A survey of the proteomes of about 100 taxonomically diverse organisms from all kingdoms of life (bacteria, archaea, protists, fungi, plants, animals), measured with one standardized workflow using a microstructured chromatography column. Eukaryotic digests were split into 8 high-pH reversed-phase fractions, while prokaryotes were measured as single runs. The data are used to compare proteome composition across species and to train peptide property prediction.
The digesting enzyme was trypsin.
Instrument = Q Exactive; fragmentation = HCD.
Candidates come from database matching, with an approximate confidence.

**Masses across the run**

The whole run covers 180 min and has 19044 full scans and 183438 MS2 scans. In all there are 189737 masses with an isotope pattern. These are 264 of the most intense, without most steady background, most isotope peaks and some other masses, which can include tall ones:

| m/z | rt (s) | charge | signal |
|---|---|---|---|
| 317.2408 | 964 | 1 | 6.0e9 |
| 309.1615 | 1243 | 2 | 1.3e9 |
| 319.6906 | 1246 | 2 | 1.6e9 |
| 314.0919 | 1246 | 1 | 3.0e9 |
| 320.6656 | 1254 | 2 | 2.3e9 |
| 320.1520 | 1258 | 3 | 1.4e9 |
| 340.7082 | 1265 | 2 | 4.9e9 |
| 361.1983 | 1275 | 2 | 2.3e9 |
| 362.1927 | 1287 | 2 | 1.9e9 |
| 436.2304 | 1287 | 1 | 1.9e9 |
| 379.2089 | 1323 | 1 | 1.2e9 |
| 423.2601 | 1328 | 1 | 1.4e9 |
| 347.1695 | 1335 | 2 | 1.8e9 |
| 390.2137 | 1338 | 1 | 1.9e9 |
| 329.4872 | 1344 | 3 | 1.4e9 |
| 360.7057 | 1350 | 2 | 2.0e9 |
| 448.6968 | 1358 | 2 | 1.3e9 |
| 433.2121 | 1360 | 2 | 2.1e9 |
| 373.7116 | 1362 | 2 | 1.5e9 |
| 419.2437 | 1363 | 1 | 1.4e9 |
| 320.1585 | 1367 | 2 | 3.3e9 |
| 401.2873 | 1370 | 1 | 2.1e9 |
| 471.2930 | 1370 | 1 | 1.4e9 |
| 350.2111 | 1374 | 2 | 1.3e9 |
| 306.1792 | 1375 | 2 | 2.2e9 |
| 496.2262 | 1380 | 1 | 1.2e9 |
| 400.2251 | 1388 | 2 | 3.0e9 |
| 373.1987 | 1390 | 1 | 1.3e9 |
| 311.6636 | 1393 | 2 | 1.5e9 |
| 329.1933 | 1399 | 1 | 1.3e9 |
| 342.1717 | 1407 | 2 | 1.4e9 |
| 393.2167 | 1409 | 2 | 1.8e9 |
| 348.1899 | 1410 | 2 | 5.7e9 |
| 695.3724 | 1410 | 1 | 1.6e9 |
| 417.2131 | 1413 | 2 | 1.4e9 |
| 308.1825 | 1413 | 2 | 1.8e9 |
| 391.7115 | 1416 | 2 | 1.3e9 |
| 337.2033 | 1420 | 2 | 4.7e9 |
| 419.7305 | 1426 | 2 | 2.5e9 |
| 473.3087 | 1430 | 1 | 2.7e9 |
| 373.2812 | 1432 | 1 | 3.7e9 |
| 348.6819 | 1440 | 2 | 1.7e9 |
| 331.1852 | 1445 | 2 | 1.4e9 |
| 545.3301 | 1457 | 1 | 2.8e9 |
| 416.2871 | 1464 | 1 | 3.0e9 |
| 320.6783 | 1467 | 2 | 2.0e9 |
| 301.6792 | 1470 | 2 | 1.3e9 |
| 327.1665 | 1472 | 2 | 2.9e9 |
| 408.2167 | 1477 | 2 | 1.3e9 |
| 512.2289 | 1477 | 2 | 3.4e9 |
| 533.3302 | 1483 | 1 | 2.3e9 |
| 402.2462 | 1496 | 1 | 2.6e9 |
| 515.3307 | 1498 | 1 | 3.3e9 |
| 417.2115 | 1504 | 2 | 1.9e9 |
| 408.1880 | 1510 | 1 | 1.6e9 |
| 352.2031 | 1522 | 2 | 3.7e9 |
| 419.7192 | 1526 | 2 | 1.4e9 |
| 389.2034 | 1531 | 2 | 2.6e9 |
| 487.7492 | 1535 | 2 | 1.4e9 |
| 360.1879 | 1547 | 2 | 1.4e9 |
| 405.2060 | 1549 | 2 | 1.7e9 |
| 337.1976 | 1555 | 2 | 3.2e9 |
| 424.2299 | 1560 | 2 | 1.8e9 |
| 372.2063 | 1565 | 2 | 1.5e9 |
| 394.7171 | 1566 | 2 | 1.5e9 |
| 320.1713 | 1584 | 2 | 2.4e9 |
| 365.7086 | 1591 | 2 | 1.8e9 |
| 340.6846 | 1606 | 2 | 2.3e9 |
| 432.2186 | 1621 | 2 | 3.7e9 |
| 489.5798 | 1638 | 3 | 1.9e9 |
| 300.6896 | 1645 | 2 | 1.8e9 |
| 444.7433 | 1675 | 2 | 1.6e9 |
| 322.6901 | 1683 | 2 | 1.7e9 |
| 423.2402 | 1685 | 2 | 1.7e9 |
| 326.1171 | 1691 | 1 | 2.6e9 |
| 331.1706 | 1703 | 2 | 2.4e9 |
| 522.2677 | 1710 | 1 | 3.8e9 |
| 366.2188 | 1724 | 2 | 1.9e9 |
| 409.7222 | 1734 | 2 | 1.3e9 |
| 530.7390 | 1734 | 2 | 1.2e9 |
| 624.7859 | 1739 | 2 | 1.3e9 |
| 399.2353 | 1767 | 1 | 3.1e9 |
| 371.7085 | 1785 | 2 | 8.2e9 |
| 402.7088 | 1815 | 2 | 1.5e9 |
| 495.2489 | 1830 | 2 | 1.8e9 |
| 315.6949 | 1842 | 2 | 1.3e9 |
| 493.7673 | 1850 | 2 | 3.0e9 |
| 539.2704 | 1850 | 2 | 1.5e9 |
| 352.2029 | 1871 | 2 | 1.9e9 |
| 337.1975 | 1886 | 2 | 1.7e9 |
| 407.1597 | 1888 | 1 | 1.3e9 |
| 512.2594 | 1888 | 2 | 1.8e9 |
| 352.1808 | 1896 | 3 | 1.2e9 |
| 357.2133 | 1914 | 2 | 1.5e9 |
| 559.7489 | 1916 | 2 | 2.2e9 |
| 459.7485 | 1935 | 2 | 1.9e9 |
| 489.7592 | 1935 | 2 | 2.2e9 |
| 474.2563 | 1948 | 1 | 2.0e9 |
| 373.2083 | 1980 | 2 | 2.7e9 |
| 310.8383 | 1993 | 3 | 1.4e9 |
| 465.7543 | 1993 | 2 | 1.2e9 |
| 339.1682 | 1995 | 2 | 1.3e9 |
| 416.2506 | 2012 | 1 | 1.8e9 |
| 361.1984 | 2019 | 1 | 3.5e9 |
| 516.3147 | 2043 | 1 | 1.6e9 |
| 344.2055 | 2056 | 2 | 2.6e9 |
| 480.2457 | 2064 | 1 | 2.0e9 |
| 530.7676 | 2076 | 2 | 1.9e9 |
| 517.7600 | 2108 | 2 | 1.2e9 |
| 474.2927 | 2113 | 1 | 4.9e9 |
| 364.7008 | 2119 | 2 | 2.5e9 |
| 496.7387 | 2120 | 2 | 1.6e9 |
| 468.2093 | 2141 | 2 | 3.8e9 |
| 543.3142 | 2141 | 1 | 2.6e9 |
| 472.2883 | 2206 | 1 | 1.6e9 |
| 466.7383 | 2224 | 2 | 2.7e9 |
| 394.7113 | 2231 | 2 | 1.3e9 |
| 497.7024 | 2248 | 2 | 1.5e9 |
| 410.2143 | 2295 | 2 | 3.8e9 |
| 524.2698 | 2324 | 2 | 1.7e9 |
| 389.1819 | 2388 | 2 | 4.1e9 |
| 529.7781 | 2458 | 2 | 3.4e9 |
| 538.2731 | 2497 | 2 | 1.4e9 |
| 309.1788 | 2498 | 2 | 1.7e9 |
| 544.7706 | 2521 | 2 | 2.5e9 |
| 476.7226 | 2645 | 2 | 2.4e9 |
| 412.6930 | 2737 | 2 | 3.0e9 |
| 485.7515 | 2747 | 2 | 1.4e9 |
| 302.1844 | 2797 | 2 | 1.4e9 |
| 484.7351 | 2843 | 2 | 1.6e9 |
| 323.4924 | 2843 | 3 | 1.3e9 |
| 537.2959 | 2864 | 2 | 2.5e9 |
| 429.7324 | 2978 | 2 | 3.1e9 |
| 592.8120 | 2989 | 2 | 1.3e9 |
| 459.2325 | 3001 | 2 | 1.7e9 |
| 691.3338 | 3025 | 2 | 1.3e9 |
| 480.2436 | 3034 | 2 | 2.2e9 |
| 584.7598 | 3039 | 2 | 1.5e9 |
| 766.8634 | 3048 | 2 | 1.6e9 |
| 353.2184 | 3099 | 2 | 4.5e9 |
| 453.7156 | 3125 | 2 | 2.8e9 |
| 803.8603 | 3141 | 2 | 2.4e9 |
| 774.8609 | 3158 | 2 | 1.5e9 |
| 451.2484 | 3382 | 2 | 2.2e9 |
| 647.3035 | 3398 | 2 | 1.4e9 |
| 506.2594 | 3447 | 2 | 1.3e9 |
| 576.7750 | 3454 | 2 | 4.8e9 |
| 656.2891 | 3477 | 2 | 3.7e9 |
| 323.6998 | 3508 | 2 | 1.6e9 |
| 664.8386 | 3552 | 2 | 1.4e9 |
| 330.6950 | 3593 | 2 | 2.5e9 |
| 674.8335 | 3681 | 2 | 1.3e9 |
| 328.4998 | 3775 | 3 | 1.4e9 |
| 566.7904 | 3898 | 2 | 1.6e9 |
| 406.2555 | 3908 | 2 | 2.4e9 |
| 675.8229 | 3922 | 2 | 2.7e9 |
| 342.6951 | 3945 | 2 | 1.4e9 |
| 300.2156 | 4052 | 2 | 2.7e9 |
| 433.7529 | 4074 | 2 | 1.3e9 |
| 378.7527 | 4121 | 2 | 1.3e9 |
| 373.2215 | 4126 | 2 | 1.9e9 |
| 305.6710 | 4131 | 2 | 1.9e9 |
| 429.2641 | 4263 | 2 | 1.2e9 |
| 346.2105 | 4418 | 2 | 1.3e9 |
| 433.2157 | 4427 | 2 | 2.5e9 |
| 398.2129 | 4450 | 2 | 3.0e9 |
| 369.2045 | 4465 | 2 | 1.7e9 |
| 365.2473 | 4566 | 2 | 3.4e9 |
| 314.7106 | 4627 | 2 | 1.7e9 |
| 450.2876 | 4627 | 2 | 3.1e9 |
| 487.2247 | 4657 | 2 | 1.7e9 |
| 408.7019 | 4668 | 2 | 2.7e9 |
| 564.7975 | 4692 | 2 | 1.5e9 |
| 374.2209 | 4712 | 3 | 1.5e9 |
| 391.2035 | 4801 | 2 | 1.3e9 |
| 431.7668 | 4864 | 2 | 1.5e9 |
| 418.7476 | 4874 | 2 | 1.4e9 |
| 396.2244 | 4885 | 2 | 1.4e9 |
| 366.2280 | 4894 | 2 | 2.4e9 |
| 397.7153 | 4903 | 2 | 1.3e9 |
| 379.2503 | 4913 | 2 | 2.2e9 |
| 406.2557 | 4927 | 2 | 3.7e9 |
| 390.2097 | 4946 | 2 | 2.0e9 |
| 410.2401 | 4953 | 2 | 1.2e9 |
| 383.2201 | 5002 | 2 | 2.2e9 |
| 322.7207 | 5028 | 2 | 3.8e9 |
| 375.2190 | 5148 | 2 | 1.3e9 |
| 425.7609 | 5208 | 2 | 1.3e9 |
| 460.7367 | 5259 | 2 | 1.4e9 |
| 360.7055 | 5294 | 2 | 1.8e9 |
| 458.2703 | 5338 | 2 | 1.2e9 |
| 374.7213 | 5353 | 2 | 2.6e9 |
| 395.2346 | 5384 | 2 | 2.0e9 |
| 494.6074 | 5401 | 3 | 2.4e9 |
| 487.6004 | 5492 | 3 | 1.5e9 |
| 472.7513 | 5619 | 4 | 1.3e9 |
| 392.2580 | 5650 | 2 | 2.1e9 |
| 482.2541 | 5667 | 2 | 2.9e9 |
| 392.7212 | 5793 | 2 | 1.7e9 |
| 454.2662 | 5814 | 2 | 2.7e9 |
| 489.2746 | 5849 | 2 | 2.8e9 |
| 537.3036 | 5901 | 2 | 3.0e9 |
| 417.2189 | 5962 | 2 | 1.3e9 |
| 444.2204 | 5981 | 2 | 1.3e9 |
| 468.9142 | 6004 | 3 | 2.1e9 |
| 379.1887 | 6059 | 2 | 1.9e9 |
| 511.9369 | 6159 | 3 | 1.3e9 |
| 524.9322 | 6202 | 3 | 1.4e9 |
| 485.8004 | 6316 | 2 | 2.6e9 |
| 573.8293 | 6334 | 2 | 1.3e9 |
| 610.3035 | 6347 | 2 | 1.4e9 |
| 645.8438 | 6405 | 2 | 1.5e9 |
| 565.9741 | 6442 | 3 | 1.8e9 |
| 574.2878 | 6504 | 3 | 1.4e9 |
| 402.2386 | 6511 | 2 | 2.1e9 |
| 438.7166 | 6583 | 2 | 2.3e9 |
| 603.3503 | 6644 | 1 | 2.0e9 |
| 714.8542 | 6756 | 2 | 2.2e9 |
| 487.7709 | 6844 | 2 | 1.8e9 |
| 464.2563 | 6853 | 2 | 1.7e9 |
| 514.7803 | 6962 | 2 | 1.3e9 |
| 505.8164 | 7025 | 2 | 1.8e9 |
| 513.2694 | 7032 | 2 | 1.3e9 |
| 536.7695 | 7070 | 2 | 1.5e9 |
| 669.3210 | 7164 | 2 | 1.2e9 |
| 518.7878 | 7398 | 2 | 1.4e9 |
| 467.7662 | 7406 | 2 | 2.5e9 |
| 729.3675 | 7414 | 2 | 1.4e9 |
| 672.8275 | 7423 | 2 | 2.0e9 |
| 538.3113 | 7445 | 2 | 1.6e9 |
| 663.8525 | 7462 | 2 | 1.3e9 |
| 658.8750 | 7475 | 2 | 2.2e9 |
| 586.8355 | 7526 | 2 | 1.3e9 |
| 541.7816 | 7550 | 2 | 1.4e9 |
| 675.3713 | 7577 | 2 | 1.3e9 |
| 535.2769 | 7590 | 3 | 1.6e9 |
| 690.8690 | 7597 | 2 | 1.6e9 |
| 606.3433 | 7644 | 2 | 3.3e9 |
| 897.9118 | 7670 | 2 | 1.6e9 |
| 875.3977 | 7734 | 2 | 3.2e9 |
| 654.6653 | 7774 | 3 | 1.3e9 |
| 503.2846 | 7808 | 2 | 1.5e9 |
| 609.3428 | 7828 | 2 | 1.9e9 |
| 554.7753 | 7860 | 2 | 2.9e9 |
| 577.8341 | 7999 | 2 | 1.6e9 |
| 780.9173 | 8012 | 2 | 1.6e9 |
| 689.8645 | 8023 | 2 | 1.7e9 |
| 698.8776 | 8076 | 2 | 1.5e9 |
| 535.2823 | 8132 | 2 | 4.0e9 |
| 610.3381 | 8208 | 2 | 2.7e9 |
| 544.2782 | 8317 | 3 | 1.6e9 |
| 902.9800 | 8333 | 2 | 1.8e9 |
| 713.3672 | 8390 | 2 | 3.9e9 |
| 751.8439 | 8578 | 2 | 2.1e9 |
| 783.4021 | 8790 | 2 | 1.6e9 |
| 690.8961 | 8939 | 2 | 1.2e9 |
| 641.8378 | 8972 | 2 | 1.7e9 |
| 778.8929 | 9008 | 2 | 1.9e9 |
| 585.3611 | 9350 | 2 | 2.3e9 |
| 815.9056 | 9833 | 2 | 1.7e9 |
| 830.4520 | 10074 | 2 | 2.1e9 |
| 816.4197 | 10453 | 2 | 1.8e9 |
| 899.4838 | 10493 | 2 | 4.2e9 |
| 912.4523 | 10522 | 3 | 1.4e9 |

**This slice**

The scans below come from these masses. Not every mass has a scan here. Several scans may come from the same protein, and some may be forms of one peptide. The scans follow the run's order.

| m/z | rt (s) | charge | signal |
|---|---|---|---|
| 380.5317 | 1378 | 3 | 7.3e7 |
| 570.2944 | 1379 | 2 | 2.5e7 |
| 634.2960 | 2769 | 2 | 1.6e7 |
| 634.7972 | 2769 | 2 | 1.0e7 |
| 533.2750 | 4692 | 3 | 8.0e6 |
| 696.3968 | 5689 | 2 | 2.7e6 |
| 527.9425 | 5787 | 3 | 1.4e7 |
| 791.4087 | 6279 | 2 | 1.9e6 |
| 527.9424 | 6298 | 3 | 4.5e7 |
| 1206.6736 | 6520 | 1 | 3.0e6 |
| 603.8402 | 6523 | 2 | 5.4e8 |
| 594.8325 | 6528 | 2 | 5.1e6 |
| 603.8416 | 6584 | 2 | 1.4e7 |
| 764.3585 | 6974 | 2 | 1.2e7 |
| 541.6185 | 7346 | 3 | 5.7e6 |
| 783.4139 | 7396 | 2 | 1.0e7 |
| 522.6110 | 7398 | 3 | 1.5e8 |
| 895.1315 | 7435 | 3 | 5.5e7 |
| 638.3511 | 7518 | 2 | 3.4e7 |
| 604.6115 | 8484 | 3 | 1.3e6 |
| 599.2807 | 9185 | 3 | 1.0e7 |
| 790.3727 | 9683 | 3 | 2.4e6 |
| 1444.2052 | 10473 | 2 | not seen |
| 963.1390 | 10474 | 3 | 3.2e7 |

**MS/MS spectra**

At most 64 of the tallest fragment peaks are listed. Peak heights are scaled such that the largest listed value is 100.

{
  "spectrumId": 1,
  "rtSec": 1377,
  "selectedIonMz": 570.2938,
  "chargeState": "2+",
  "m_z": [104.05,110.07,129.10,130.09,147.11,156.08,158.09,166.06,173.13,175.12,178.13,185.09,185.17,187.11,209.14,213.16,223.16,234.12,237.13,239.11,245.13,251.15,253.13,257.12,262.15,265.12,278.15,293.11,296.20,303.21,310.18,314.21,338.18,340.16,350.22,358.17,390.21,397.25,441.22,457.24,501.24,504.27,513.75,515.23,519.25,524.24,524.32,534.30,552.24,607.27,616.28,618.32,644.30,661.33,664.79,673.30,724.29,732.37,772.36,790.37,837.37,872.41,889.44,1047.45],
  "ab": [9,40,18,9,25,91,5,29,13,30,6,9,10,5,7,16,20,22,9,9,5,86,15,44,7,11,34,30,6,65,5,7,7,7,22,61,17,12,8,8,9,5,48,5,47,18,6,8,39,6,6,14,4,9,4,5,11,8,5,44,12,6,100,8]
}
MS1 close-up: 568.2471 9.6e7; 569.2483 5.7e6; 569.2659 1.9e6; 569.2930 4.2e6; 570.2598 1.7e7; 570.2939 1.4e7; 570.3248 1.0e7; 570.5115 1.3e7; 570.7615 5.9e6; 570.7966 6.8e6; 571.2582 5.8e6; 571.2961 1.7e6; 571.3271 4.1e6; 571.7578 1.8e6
ID: LHVENEDKR, 0.99
Assignments:
immonium H	110.07
y1-NH3	158.09
y1	175.12
a2	223.16
b2	251.15
y2	303.21
b3	350.22
y8++	513.75
y5-NH3	644.30
y5	661.33
y6-H2O	772.36
y6	790.37
b7	837.37
y7-NH3	872.41
y7	889.44
Apparently also in the isolation window: TVHQQDHSNPSNSNNVEQSR (4+), giving y2 262.15, b3 338.18, y3 390.21, y4 519.25, y5 618.32, y6 732.37

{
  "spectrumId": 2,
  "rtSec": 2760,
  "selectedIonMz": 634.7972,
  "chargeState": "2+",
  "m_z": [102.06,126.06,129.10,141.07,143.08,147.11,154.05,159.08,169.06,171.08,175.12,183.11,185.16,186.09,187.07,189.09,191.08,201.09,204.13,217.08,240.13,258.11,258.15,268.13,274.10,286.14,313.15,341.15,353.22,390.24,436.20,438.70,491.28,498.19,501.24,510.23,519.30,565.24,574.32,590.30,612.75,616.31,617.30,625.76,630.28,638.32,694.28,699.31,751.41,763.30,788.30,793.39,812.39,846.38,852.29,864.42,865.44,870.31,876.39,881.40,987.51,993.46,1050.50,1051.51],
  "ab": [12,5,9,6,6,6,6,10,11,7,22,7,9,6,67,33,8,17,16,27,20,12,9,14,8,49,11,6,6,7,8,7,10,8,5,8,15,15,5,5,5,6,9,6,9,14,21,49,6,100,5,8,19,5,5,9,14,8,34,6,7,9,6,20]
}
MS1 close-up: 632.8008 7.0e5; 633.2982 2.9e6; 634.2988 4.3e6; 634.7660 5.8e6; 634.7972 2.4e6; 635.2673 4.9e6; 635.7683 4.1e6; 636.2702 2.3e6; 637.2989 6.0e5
ID: SEGENIM[+15.9949]TSVGK picked at isotope +1, 0.99
Assignments:
immonium E	102.06
y1-H2O	129.10
y1	147.11
a2	189.09
y2	204.13
b2	217.08
b3	274.10
y4	390.24
y5	491.28
y6-CH4SO	574.32
y6	638.32
y7	751.41
y8	865.44
y10-CH4SO	987.51
y10	1051.51

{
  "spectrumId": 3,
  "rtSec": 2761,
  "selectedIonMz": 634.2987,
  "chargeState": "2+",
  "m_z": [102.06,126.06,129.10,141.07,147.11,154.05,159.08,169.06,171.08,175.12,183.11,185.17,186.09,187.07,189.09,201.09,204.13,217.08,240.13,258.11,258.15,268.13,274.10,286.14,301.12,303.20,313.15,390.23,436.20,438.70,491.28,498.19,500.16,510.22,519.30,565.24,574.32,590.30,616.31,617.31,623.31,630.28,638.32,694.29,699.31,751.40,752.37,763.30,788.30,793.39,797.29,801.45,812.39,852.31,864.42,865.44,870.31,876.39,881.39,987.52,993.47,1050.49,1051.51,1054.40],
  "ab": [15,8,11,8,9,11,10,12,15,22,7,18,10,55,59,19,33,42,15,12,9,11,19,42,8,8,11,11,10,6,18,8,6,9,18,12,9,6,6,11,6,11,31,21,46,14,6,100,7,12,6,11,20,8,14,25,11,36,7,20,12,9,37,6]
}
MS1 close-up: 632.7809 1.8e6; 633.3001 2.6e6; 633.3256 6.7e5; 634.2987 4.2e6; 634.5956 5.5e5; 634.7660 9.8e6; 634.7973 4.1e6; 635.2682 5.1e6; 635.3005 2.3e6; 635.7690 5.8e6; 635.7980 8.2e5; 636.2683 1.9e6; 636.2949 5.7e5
ID: SEGENIM[+15.9949]TSVGK, 0.90
Assignments:
immonium E	102.06
y1-H2O	129.10
y1	147.11
a2	189.09
y2	204.13
b2	217.08
b3	274.10
GEN internal	301.12
y3	303.20
y4	390.23
y5	491.28
b5-NH3	500.16
y6-CH4SO	574.32
y6	638.32
y7	751.40
y8-CH4SO	801.45
y8	865.44
y10-CH4SO	987.52
y10	1051.51
Apparently also in the isolation window: ADAEEEISEM[+15.9949]K (2+), giving b2 187.07, b3 258.11, y4 510.22, y5 623.31, y7 881.39

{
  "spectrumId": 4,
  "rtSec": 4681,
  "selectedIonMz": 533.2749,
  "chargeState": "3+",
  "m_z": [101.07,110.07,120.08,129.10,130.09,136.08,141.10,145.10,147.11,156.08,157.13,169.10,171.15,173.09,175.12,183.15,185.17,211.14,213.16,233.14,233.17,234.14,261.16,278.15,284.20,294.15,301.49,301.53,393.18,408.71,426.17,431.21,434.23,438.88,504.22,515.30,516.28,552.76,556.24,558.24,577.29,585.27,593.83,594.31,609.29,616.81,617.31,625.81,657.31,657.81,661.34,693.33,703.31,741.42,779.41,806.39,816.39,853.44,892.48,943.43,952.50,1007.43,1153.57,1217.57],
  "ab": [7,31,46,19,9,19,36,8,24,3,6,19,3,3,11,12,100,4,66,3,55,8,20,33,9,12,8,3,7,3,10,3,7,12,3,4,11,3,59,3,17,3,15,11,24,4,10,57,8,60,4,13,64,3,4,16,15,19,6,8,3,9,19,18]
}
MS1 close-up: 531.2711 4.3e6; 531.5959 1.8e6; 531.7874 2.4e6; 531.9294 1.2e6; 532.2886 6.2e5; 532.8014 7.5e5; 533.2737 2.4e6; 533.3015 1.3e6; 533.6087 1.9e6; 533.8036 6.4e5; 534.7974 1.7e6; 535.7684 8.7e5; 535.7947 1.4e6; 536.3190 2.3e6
ID: VLAPPINM[+15.9949]ESVHM[+15.9949]K, 0.99
Assignments:
immonium H	110.07
y1-H2O	129.10
y1-NH3	130.09
y1	147.11
a2	185.17
b2	213.16
b3	284.20
y2	294.15
y3	431.21
y11+++	438.88
y10-CH4SO++	577.29
y10++	609.29
y5	617.31
y11-CH4SO++	625.81
y11++	657.81
y12-CH4SO++	661.34
y12++	693.33
y8-CH4SO	943.43
y8	1007.43
y10-CH4SO	1153.57
y10	1217.57

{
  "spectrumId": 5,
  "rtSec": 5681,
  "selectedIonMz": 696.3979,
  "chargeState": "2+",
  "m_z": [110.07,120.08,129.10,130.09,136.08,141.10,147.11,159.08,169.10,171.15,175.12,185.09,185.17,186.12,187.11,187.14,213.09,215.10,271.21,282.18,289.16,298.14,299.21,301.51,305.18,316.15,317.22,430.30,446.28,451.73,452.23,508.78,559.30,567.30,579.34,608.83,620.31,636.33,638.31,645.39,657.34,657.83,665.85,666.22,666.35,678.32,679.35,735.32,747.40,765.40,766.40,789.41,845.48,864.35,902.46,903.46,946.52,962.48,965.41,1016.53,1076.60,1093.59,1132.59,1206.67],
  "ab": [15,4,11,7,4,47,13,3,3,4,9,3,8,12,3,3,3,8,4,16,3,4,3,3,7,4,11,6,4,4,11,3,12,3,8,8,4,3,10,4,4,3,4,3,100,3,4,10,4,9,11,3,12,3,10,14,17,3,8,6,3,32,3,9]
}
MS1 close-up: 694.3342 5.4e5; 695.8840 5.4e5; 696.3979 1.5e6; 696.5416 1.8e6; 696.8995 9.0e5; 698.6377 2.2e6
ID: K[+57.0215]LFTAESQIGLK, 0.80 / [+57.0215]-KLFTAESQIGLK, 0.10
Too few site-determining ions to place the modification firmly.
Assignments, assuming the first:
immonium F	120.08
y1-H2O	129.10
y1-NH3	130.09
y1	147.11
a2	271.21
b2-NH3	282.18
b2	299.21
y3	317.22
y4	430.30
b3	446.28
y6	645.39
b6	747.40
y8	845.48
y9	946.52
b8	962.48
y10	1093.59
b10	1132.59
y11	1206.67

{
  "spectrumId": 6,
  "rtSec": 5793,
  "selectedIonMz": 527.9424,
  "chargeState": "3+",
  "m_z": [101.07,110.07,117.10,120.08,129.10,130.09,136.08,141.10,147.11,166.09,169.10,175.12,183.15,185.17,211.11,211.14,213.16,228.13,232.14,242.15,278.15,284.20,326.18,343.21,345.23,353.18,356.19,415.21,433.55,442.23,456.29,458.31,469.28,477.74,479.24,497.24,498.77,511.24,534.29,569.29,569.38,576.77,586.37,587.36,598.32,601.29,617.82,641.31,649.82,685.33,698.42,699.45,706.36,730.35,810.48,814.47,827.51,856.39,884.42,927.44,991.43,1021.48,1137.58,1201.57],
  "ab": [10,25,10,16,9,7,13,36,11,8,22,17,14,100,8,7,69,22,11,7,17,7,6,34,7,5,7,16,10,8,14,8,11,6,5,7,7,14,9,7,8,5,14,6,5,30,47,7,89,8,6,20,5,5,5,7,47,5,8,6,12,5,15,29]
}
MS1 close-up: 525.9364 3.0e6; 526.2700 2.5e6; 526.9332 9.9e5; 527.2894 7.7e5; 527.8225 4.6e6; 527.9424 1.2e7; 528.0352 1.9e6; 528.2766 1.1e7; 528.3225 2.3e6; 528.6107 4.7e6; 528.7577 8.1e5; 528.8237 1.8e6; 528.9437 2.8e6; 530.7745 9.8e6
Compared with scan 4, this peptide measures about 16.00 Da lighter. The peaks in common include that scan's b2, b3 and y1. Moved by the same mass, divided by the ion's charge: scan 4's y2 to 278.15, y3 to 415.21, y8 to 991.43, y10 to 1201.57, y10++ to 601.29.
ID: VLAPPINM[+15.9949]ESVHMK, 0.99
Assignments:
immonium H	110.07
y1-H2O	129.10
y1-NH3	130.09
AP-CO internal	141.10
y1	147.11
AP internal	169.10
PI-CO internal	183.15
a2	185.17
PI internal	211.14
b2	213.16
IN internal	228.13
y2	278.15
b3	284.20
y3	415.21
y11+++	433.55
y10-CH4SO++	569.29
y10++	601.29
y11-CH4SO++	617.82
y11-NH3++	641.31
y11++	649.82
y12++	685.33
y6	730.35
y8-CH4SO	927.44
y8	991.43
y10-CH4SO	1137.58
y10	1201.57

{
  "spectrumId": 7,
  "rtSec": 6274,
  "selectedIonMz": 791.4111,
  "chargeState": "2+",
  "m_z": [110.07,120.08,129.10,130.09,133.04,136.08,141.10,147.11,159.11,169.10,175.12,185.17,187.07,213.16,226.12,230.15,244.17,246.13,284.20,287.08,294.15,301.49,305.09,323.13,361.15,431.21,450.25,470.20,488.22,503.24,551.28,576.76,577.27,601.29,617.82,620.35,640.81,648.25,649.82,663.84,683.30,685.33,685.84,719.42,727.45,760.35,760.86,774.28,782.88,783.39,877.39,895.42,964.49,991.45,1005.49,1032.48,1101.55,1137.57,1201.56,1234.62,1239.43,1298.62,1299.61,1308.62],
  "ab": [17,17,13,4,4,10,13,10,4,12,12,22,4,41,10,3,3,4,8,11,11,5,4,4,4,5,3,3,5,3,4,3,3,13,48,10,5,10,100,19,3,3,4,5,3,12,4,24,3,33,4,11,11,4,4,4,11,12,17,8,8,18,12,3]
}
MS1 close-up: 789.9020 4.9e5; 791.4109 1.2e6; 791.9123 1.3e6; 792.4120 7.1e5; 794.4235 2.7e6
Same neutral mass as scan 6, at another charge, but 8 min later. A modification may sit on another residue here, which would move the fragments between the two sites. The peaks in common include scan 6's b2, b3, y1, y8, y10, y10++, y11++ and y12++.
ID: VLAPPINMESVHM[+15.9949]K, 0.98
Assignments:
immonium H	110.07
y1-H2O	129.10
y1-NH3	130.09
y1	147.11
a2	185.17
b2	213.16
y2-CH4SO	230.15
b3	284.20
y2	294.15
y3	431.21
INME internal	488.22
y10++	601.29
y11-CH4SO++	617.82
y11-H2O++	640.81
y11++	649.82
y12++	685.33
y12++ M+1	685.84
y7	877.39
y8	991.45
y10-CH4SO	1137.57
y10	1201.56
y11	1298.62

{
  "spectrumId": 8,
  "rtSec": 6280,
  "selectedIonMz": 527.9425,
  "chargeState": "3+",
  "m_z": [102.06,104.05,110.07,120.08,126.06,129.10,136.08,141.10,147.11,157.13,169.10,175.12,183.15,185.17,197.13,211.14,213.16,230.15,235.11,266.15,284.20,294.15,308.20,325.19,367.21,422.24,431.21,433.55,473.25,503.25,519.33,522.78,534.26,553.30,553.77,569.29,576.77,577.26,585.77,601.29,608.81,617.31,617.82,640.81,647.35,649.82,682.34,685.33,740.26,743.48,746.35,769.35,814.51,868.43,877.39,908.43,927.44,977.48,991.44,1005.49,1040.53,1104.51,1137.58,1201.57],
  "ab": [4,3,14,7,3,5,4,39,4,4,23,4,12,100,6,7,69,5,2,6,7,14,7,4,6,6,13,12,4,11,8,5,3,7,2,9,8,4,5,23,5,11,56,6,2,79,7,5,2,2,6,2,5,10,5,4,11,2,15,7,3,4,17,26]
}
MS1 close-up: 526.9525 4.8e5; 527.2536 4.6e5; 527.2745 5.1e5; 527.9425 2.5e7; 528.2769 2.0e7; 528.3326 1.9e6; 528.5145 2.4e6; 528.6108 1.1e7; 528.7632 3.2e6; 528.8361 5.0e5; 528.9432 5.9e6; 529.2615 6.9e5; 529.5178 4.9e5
The same precursor as scan 6, but 8 min later. A modification may sit on another residue here, which would move the fragments between the two sites. The peaks in common include scan 6's b3, y1, y8, y10, y10++, y11++, y11+++ and y12++.
ID: VLAPPINMESVHM[+15.9949]K, 0.99
Assignments:
immonium E	102.06
immonium M	104.05
immonium H	110.07
y1-H2O	129.10
AP-CO internal	141.10
y1	147.11
AP internal	169.10
PI-CO internal	183.15
a2	185.17
PI internal	211.14
b2	213.16
y2-CH4SO	230.15
APP internal	266.15
b3	284.20
y2	294.15
PPI internal	308.20
PIN internal	325.19
y3-CH4SO	367.21
PPIN internal	422.24
y3	431.21
y11+++	433.55
y10-CH4SO++	569.29
y10++	601.29
y5	617.31
y11-CH4SO++	617.82
y11-H2O++	640.81
y11++	649.82
y12++	685.33
y6	746.35
y7	877.39
y8-CH4SO	927.44
y8	991.44
y9	1104.51
y10-CH4SO	1137.58
y10	1201.57

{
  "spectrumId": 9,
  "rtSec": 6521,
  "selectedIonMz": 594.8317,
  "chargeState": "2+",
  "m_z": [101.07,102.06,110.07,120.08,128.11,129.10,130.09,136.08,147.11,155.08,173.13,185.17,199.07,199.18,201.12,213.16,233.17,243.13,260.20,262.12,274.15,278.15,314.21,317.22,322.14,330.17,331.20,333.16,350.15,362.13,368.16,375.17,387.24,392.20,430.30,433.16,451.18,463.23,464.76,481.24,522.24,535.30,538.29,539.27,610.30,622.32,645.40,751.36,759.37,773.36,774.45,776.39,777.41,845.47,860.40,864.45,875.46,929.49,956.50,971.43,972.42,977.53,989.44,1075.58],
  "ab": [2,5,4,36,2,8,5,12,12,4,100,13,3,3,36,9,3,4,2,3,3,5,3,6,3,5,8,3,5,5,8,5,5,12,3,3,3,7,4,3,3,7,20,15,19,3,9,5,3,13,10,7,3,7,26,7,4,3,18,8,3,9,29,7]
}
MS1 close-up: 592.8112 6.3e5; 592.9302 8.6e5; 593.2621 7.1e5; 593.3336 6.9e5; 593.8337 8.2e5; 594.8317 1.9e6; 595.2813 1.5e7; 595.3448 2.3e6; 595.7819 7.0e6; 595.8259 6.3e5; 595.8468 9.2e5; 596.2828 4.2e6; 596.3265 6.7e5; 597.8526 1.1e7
ID: LFT[-18.0106]AESQIGLK, 0.90
Assignments:
immonium Q	101.07
immonium E	102.06
immonium F	120.08
y1-H2O	129.10
y1-NH3	130.09
y1	147.11
a2	233.17
y2	260.20
y3	317.22
y4	430.30
y9++	464.76
y10++	538.29
y6	645.40
b7	759.37
y7	774.45
y8	845.47
y10	1075.58

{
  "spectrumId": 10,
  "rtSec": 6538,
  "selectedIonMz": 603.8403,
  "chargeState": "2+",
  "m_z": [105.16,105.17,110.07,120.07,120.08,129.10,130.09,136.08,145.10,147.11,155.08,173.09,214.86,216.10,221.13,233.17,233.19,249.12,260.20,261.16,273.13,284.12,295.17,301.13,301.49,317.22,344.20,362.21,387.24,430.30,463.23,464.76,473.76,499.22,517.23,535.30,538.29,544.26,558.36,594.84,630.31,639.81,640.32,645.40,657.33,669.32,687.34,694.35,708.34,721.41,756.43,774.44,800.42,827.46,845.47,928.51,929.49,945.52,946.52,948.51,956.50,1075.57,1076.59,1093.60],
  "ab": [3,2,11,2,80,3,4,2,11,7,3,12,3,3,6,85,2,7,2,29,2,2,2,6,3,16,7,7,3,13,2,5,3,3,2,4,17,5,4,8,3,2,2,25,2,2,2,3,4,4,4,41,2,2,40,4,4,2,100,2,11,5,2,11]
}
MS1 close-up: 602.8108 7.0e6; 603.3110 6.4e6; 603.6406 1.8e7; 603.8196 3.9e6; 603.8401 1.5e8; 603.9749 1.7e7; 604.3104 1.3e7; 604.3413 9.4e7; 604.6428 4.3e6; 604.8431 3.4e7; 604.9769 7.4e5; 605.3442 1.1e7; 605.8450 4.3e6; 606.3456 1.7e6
Compared with scan 9, this peptide measures about 18.02 Da heavier. The peaks in common include that scan's y1, y2, y3, y4, y6, y7 and y8. Shifted by that mass, divided by the ion's charge: scan 9's y9++ to 473.76, y10 to 1093.60.
ID: LFTAESQIGLK, 0.99
Assignments:
immonium F	120.08
y1-H2O	129.10
y1-NH3	130.09
TA-CO internal	145.10
y1	147.11
TA-H2O internal	155.08
TA internal	173.09
SQ internal	216.10
FT-CO internal	221.13
a2	233.17
FT internal	249.12
y2	260.20
b2	261.16
y3	317.22
b3-H2O	344.20
b3	362.21
y4	430.30
y9-H2O++	464.76
y9++	473.76
y10-H2O++	538.29
y5	558.36
parent-H2O++	594.84
y6	645.40
y7-H2O	756.43
y7	774.44
y8-H2O	827.46
y8	845.47
y9-H2O	928.51
y9	946.52
y10-H2O	1075.57
y10	1093.60

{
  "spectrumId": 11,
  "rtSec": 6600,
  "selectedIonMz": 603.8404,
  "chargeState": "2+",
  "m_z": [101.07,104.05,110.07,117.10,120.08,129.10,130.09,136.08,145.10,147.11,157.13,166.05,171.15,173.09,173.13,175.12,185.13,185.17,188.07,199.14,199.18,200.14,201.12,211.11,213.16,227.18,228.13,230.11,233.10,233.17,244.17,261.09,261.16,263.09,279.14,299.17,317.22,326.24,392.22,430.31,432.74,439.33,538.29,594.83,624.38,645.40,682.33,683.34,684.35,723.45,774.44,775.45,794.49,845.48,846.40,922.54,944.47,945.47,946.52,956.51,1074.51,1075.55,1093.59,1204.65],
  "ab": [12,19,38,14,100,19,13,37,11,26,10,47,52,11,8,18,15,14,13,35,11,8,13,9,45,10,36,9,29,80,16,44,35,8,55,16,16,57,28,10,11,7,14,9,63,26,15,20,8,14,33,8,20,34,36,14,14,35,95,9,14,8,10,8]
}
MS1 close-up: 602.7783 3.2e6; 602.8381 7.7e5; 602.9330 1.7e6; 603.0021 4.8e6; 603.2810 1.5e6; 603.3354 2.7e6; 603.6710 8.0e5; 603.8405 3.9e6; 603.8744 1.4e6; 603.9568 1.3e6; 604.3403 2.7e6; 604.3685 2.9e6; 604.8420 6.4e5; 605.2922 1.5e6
Same precursor as scan 10. The peaks in common include scan 10's y1, y3, y4, y6, y7, y8, y9 and y10.
ID: LFTAESQIGLK, 0.99
Assignments:
immonium Q	101.07
immonium F	120.08
y1-H2O	129.10
y1-NH3	130.09
y1	147.11
a2	233.17
b2	261.16
QIG internal	299.17
y3	317.22
y4	430.31
y10-H2O++	538.29
parent-H2O++	594.83
y6	645.40
y7	774.44
y8	845.48
y9	946.52
y10	1093.59

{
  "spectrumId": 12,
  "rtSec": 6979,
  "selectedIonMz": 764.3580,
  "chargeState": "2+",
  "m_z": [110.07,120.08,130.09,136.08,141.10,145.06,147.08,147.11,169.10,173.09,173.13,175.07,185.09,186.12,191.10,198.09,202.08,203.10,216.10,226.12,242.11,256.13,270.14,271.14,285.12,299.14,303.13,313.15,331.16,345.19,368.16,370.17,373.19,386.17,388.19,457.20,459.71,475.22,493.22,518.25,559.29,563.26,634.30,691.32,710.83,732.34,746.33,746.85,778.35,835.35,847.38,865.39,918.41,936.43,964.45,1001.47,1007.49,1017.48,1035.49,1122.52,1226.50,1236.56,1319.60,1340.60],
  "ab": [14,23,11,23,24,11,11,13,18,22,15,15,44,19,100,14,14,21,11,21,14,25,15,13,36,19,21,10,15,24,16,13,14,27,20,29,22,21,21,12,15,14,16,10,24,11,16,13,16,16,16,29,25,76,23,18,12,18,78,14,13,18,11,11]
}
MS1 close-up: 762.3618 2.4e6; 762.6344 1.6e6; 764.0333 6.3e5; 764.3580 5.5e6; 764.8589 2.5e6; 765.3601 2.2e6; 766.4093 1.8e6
ID: APGFGGFGSSAVSGGTTA, 0.99
Assignments:
immonium F	120.08
a2	141.10
GS internal	145.06
SS-CO internal	147.08
b2	169.10
y2-H2O	173.09
SS internal	175.07
TT-H2O internal	185.09
y2	191.10
GGT-H2O internal	198.09
SGG internal	202.08
TT internal	203.10
GGT internal	216.10
b3	226.12
GSSA internal	303.13
y4-H2O	331.16
a4	345.19
b4	373.19
y5-H2O	388.19
y6-H2O	475.22
y6	493.22
PGFGGF internal	563.26
b7	634.30
b8	691.32
b9	778.35
b10-H2O	847.38
b10	865.39
b11-H2O	918.41
b11	936.43
b12-H2O	1017.48
b12	1035.49
b13	1122.52
b15	1236.56
b16-H2O	1319.60

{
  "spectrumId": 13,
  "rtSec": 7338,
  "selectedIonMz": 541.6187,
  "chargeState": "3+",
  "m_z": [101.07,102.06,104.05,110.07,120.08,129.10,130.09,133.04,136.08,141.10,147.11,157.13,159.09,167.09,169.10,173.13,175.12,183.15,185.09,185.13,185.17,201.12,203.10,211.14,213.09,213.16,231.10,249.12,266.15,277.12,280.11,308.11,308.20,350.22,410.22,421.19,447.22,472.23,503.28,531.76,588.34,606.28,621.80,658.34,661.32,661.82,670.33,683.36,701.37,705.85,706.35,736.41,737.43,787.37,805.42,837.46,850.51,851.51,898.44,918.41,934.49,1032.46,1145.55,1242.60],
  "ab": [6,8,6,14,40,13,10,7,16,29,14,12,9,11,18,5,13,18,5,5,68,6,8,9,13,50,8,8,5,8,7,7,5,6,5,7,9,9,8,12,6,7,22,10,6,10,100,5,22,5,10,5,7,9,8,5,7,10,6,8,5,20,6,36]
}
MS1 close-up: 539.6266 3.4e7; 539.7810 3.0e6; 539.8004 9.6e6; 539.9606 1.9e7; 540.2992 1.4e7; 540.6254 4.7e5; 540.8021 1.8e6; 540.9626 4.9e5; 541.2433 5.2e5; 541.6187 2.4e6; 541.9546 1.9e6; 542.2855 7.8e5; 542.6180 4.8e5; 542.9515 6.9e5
Relative to scan 4, this peptide measures about 25.03 Da heavier. Shared peaks include scan 4's b2 and y1. Shifted by that mass, divided by the ion's charge: scan 4's y8 to 1032.46, y10 to 1242.60, y10++ to 621.80, y11++ to 670.33, y11+++ to 447.22.
ID: VLAPPINMESVH[+57.0215]MK, 0.70 / another sequence or form, 0.30
Assignments:
immonium E	102.06
immonium M	104.05
immonium H	110.07
y1-H2O	129.10
y1-NH3	130.09
AP-CO internal	141.10
y1	147.11
LA-CO internal	157.13
AP internal	169.10
PI-CO internal	183.15
LA internal	185.13
a2	185.17
PI internal	211.14
b2	213.16
APP internal	266.15
PPI internal	308.20
y11+++	447.22
y3	472.23
y10++	621.80
y5	658.34
y11-H2O++	661.32
y11-NH3++	661.82
y11++	670.33
y12++	705.85
y6	787.37
y7	918.41
y8	1032.46
y9	1145.55
y10	1242.60

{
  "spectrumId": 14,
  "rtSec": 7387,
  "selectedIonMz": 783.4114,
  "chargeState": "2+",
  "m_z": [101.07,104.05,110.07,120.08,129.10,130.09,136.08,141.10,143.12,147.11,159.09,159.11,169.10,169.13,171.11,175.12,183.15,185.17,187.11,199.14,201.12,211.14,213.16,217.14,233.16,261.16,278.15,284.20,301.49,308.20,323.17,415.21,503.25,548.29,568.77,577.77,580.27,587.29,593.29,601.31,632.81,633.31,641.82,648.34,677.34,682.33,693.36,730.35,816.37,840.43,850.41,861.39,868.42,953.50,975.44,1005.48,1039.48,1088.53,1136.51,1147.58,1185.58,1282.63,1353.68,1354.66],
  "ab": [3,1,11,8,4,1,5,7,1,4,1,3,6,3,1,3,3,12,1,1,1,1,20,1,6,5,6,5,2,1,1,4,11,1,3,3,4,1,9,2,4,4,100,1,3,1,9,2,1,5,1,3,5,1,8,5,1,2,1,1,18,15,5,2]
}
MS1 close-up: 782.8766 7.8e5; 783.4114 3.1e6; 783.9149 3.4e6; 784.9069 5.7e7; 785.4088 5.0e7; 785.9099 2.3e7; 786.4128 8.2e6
Relative to scan 6, the neutral mass is about 16.00 Da lighter. The peaks in common include that scan's b2, b3, y1, y2, y3 and y6. Shifted by that mass, divided by the ion's charge: that scan's y8 to 975.44, y10 to 1185.58, y10++ to 593.29, y11++ to 641.82, y12++ to 677.34.
ID: VLAPPINMESVHMK, 0.99
Assignments:
immonium M	104.05
immonium H	110.07
y1-H2O	129.10
y1-NH3	130.09
AP-CO internal	141.10
y1	147.11
SV-CO internal	159.11
AP internal	169.10
PI-CO internal	183.15
a2	185.17
SV internal	187.11
PI internal	211.14
b2	213.16
y2	278.15
b3	284.20
PPI internal	308.20
y3	415.21
y10++	593.29
y5	601.31
y11-H2O++	632.81
y11-NH3++	633.31
y11++	641.82
y12++	677.34
PPINME internal	682.33
y6	730.35
y7	861.39
y8	975.44
y9	1088.53
y10	1185.58
y11	1282.63
y12	1353.68

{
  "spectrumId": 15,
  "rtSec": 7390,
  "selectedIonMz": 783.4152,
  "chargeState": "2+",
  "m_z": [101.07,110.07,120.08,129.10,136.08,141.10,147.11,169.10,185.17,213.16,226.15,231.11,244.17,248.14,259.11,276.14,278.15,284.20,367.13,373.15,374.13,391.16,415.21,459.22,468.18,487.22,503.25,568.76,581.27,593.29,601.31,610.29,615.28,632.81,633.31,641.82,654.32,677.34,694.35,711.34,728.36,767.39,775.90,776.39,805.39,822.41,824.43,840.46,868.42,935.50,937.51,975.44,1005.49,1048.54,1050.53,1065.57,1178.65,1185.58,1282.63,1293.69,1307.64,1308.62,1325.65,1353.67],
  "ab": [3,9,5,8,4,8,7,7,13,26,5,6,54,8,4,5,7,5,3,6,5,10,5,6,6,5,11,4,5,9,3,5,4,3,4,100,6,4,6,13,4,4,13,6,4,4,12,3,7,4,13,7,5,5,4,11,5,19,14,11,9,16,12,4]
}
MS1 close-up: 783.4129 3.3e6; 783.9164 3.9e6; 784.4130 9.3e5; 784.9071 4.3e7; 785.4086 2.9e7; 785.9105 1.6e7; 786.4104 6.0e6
The same precursor as scan 14 and at about the same time. The peaks in common include that scan's y5, y8, y10, y10++, y11, y11++, y12 and y12++.
ID: VLAPPINMESVHMK, 0.99
Assignments:
immonium H	110.07
y1-H2O	129.10
y1	147.11
a2	185.17
b2	213.16
y2	278.15
b3	284.20
y3	415.21
y10++	593.29
y5	601.31
y11-H2O++	632.81
y11-H2O++ M+1	633.31
y11++	641.82
y12++	677.34
y8	975.44
y10	1185.58
y11	1282.63
y12	1353.67

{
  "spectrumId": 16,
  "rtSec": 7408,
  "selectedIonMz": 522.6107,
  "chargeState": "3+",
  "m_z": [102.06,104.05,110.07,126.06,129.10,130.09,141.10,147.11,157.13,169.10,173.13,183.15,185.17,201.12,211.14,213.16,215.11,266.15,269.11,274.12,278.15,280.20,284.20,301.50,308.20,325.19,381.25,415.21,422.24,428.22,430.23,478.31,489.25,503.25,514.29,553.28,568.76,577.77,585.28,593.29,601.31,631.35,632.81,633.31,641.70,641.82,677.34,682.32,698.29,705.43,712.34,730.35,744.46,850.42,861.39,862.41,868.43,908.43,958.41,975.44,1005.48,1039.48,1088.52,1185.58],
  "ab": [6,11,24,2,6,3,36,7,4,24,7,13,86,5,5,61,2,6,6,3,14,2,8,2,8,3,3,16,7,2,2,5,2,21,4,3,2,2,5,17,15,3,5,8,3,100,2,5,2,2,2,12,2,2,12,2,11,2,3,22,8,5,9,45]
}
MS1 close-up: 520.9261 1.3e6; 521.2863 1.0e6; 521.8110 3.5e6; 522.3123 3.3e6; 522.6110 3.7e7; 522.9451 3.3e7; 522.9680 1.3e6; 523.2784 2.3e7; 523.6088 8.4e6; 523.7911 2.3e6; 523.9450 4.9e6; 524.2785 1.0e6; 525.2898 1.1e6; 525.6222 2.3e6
Same neutral mass as scan 14, at another charge and at about the same time. Recurring here: scan 14's y5, y7, y8, y9, y10, y10++, y11++ and y12++.
ID: VLAPPINMESVHMK, 0.99
Assignments:
immonium E	102.06
immonium M	104.05
immonium H	110.07
y1-H2O	129.10
y1-NH3	130.09
AP-CO internal	141.10
y1	147.11
AP internal	169.10
PI-CO internal	183.15
a2	185.17
PI internal	211.14
b2	213.16
APP internal	266.15
HM internal	269.11
y2	278.15
b3	284.20
PPI internal	308.20
PIN internal	325.19
b4	381.25
y3	415.21
PPIN internal	422.24
b5	478.31
y4	514.29
PPINM internal	553.28
y10++	593.29
y5	601.31
y11-H2O++	632.81
y11-NH3++	633.31
y11++	641.82
y12++	677.34
PPINME internal	682.32
b7	705.43
y6-H2O	712.34
y7	861.39
y8-NH3	958.41
y8	975.44
y9	1088.52
y10	1185.58

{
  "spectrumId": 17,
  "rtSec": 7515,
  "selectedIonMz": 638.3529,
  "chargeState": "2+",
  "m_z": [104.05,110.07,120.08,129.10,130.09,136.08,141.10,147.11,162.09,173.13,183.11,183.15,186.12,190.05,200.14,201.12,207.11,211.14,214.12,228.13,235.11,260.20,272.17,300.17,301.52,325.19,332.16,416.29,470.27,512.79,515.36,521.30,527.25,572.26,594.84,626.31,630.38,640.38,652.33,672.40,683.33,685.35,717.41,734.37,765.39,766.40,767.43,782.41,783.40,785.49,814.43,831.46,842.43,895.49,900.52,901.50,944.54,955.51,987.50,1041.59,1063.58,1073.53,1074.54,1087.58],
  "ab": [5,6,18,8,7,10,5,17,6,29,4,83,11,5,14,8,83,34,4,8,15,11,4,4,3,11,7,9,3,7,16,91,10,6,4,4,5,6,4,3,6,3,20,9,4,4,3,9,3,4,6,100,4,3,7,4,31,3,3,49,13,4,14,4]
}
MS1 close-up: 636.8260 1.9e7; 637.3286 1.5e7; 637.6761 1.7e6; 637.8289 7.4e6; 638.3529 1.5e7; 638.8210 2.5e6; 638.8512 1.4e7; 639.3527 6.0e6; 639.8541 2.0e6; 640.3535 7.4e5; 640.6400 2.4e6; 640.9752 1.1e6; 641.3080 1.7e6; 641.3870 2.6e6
ID: SFPINSDVGVLK, 0.99
Assignments:
immonium F	120.08
y1-H2O	129.10
y1-NH3	130.09
y1	147.11
PI-CO internal	183.15
IN-CO internal	200.14
a2	207.11
PI internal	211.14
IN internal	228.13
b2	235.11
y2	260.20
PIN internal	325.19
b3	332.16
y4	416.29
y10-NH3++	512.79
y5	515.36
y10++	521.30
PINSD internal	527.25
y11++	594.84
PINSDV internal	626.31
y6	630.38
y7	717.41
y8-NH3	814.43
y8	831.46
y9	944.54
y10	1041.59

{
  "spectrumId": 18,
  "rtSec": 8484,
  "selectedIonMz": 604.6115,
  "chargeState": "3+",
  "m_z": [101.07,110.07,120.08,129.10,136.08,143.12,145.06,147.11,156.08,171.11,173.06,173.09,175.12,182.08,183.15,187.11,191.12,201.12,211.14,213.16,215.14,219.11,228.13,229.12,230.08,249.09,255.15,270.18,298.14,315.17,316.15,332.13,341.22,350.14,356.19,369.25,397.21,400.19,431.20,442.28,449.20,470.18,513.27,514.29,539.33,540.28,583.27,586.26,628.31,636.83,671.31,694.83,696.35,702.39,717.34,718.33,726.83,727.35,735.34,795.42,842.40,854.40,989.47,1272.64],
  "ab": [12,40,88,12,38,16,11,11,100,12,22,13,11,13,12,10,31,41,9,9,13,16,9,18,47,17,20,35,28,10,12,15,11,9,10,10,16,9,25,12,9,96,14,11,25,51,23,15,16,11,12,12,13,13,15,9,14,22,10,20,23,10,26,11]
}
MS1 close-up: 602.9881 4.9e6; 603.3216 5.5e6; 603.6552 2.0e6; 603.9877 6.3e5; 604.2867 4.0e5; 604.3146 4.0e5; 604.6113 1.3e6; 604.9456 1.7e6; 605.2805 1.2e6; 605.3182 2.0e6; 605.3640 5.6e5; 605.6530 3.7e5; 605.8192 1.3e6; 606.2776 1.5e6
ID: DGGLQNMELHGM[+15.9949]IMLH, 0.45 / DGGLQNMELHGMIM[+15.9949]LH, 0.40 / another sequence or form, 0.15
Too few site-determining ions to place the modification firmly.
Assignments, assuming the first:
immonium Q	101.07
immonium H	110.07
a2	145.06
y1	156.08
b2	173.06
GGL internal	228.13
b3	230.08
LQN internal	356.19
y11++	671.31
y6	717.34
y12-NH3++	726.83
y12++	735.34
y7	854.40

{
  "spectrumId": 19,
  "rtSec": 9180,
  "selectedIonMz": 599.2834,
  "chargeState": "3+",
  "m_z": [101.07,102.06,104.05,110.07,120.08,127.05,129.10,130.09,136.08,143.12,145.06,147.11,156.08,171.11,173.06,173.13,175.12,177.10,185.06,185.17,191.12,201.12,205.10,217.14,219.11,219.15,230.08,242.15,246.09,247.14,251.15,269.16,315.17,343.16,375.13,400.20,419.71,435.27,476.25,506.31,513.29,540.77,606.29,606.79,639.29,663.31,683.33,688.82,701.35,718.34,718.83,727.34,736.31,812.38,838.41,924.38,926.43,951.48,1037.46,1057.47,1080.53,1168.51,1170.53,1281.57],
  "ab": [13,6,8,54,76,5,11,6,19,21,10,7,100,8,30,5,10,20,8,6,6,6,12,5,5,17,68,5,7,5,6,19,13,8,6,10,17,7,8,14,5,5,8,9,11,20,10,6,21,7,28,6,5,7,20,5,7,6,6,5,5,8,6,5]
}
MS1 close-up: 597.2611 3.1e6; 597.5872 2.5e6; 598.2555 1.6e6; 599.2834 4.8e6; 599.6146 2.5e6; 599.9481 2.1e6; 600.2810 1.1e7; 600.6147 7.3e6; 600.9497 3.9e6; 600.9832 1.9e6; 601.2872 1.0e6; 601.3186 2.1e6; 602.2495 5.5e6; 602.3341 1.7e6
ID: DGGLQNMELHGMIMLH, 0.99
Assignments:
immonium Q	101.07
immonium E	102.06
immonium M	104.05
immonium H	110.07
GL-CO internal	143.12
a2	145.06
y1	156.08
GL internal	171.11
b2	173.06
b3	230.08
LQ internal	242.15
NM internal	246.09
y2-H2O	251.15
y2	269.16
a4	315.17
b4	343.16
NME internal	375.13
y3	400.20
y7++	419.71
y8++	476.25
y4	513.29
y9++	540.77
y10++	606.29
y10++ M+1	606.79
y11++	663.31
y6	701.35
y12-H2O++	718.34
y12-NH3++	718.83
y12++	727.34
y7	838.41
y8	951.48
y9	1080.53

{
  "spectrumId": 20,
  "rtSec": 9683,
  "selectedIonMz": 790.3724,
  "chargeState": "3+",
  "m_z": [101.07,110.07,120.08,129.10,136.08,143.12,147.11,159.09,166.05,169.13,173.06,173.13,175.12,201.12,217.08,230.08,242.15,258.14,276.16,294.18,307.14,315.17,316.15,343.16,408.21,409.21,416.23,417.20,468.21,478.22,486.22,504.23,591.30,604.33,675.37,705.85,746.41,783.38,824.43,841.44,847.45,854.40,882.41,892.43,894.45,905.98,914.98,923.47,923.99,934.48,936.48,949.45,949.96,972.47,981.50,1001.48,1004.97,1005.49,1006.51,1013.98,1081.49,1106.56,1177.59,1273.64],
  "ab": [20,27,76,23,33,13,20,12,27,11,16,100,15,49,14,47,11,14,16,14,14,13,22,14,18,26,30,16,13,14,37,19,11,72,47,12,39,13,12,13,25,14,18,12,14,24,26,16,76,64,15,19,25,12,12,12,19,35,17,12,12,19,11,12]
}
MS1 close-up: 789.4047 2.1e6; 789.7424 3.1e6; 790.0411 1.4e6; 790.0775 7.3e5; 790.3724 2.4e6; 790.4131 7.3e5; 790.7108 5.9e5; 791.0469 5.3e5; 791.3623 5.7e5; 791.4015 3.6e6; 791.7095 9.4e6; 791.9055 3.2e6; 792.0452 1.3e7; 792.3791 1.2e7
ID: DGGLQ[+0.9840]NMELHGMIMLHISDEK, 0.35 / DGGLQN[+0.9840]MELHGMIMLHISDEK, 0.35 / DGGLQNMELHGMIMLHISDEK picked at isotope +1, 0.25
Assignments, assuming the first:
immonium H	110.07
y1-H2O	129.10
y1	147.11
b2	173.06
b3	230.08
y2-H2O	258.14
y2	276.16
a4	315.17
b4	343.16
y4	478.22
y5	591.30
y12++	705.85
y7	841.44
y15++	892.43
y16++	949.45
y16++ M+1	949.96
y8	972.47
y17-H2O++	1004.97
y17++	1013.98
y11	1273.64

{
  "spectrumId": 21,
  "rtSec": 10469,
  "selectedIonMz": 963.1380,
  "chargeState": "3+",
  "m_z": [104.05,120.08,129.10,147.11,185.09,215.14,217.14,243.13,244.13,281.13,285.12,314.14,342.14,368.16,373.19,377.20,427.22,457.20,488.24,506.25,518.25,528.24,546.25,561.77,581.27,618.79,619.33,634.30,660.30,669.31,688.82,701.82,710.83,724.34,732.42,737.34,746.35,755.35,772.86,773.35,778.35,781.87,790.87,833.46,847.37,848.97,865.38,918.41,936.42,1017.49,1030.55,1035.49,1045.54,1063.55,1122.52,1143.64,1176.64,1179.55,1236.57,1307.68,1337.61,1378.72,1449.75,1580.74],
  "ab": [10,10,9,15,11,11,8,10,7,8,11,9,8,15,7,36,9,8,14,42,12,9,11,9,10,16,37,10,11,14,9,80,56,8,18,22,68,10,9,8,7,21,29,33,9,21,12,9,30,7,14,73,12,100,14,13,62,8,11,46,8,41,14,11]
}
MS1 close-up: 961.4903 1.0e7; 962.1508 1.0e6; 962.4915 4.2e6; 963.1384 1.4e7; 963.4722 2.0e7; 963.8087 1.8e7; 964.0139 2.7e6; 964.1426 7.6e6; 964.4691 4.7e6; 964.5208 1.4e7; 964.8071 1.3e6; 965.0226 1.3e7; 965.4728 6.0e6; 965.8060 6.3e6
Against scan 12, the neutral mass is about 1359.69 Da heavier. The peaks in common include scan 12's b4, b7, b9, b10, b11, b12, b13 and b15.
ID: APGFGGFGSSAVSGGTTAAMITETIIETEK, 0.80 / PAGFGGFGSSAVSGGTTAAMITETIIETEK, 0.20
The order of two neighbouring residues is in doubt.
Assignments, assuming the first:
immonium M	104.05
immonium F	120.08
y1-H2O	129.10
y1	147.11
IT internal	215.14
IE internal	243.13
VSG internal	244.13
b4	373.19
y3	377.20
y4-H2O	488.24
y4	506.25
y5	619.33
b7	634.30
y6	732.42
b9	778.35
y7	833.46
b10-H2O	847.37
b10	865.38
b11-H2O	918.41
b11	936.42
b12-H2O	1017.49
b12	1035.49
y9-H2O	1045.54
y9	1063.55
b13	1122.52
y10	1176.64
b14	1179.55
b15	1236.57
y11	1307.68
b16	1337.61
y12	1378.72
y13	1449.75
b19	1580.74

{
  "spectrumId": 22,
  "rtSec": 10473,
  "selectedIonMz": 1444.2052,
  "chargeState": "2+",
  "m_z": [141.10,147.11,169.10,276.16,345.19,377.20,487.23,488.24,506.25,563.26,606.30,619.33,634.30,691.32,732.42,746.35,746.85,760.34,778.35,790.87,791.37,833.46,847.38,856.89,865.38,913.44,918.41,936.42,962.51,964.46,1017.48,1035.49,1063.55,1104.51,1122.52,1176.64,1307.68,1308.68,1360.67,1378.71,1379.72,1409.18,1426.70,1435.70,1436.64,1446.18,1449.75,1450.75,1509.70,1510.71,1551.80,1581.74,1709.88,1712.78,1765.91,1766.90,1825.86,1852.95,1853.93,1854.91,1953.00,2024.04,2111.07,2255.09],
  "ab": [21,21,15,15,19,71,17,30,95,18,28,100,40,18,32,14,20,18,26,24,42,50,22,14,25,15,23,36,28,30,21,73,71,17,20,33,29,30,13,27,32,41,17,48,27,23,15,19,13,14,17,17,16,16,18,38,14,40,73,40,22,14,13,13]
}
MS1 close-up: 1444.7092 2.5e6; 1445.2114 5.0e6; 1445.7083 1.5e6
Compared with scan 12, the neutral mass is about 1359.69 Da heavier. Shared peaks include that scan's b2, b7, b8, b9, b10, b11, b12 and b13.
ID: APGFGGFGSSAVSGGTTAAMITETIIETEK, 0.99
Assignments:
a2	141.10
y1	147.11
b2	169.10
y2	276.16
y3	377.20
b6	487.23
y4-H2O	488.24
y4	506.25
PGFGGF internal	563.26
a7	606.30
y5	619.33
b7	634.30
b8	691.32
b9-H2O	760.34
b9	778.35
y7	833.46
b10-H2O	847.38
b10	865.38
b11-H2O	918.41
b11	936.42
y8	962.51
b12-H2O	1017.48
b12	1035.49
y9	1063.55
b13-H2O	1104.51
b13	1122.52
y10	1176.64
y11	1307.68
y11 M+1	1308.68
y12	1378.71
y12 M+1	1379.72
parent-NH3++	1435.70
y13	1449.75
y13 M+1	1450.75
b18	1509.70
b18 M+1	1510.71
y17	1765.91

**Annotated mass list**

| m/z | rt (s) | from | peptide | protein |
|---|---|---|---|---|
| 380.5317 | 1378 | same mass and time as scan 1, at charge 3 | LHVENEDKR | ARCN1 |
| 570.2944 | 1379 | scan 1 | LHVENEDKR | ARCN1 |
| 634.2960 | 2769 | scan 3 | SEGENIM[+15.9949]TSVGK | ARCN1 |
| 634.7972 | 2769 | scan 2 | SEGENIM[+15.9949]TSVGK picked at isotope +1 | ARCN1 |
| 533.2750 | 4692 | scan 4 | VLAPPINM[+15.9949]ESVHM[+15.9949]K | ARCN1 |
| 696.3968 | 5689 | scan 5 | K[+57.0215]LFTAESQIGLK (site uncertain) | ARCN1 |
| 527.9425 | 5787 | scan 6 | VLAPPINM[+15.9949]ESVHMK | ARCN1 |
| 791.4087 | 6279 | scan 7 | VLAPPINMESVHM[+15.9949]K | ARCN1 |
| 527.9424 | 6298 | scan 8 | VLAPPINMESVHM[+15.9949]K | ARCN1 |
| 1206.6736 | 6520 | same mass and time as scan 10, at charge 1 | LFTAESQIGLK | ARCN1 |
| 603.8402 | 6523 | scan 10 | LFTAESQIGLK | ARCN1 |
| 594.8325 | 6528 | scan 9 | LFT[-18.0106]AESQIGLK | ARCN1 |
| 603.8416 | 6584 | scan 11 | LFTAESQIGLK | ARCN1 |
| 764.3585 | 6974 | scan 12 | APGFGGFGSSAVSGGTTA | ARCN1 |
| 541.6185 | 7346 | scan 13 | VLAPPINMESVH[+57.0215]MK (uncertain) | ARCN1, if the peptide is right |
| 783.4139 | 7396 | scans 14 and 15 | VLAPPINMESVHMK | ARCN1 |
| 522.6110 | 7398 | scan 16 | VLAPPINMESVHMK | ARCN1 |
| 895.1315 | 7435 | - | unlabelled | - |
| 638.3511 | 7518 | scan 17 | SFPINSDVGVLK | ARCN1 |
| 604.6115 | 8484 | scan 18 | DGGLQNMELHGM[+15.9949]IMLH (site uncertain) | ARCN1 |
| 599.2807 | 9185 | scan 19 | DGGLQNMELHGMIMLH | ARCN1 |
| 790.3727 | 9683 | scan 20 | DGGLQ[+0.9840]NMELHGMIMLHISDEK (modification uncertain) | ARCN1 |
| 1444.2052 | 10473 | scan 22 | APGFGGFGSSAVSGGTTAAMITETIIETEK | ARCN1 |
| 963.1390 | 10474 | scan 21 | APGFGGFGSSAVSGGTTAAMITETIIETEK (uncertain) | ARCN1, if the peptide is right |

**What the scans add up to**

- Scans 1, 2, 3, 4, 5, 6, 7, 8, 9, 10, 11, 12, 14, 15, 16, 17, 18, 19, 20 and 22: 10 peptides of Coatomer subunit delta (ARCN1, Q5ZL57). These scans cover residues 180-209, 244-255, 263-276, 288-308, 314-322, 335-346 and 351-362 of its 510 residues. Scans 13 and 21 may belong here too.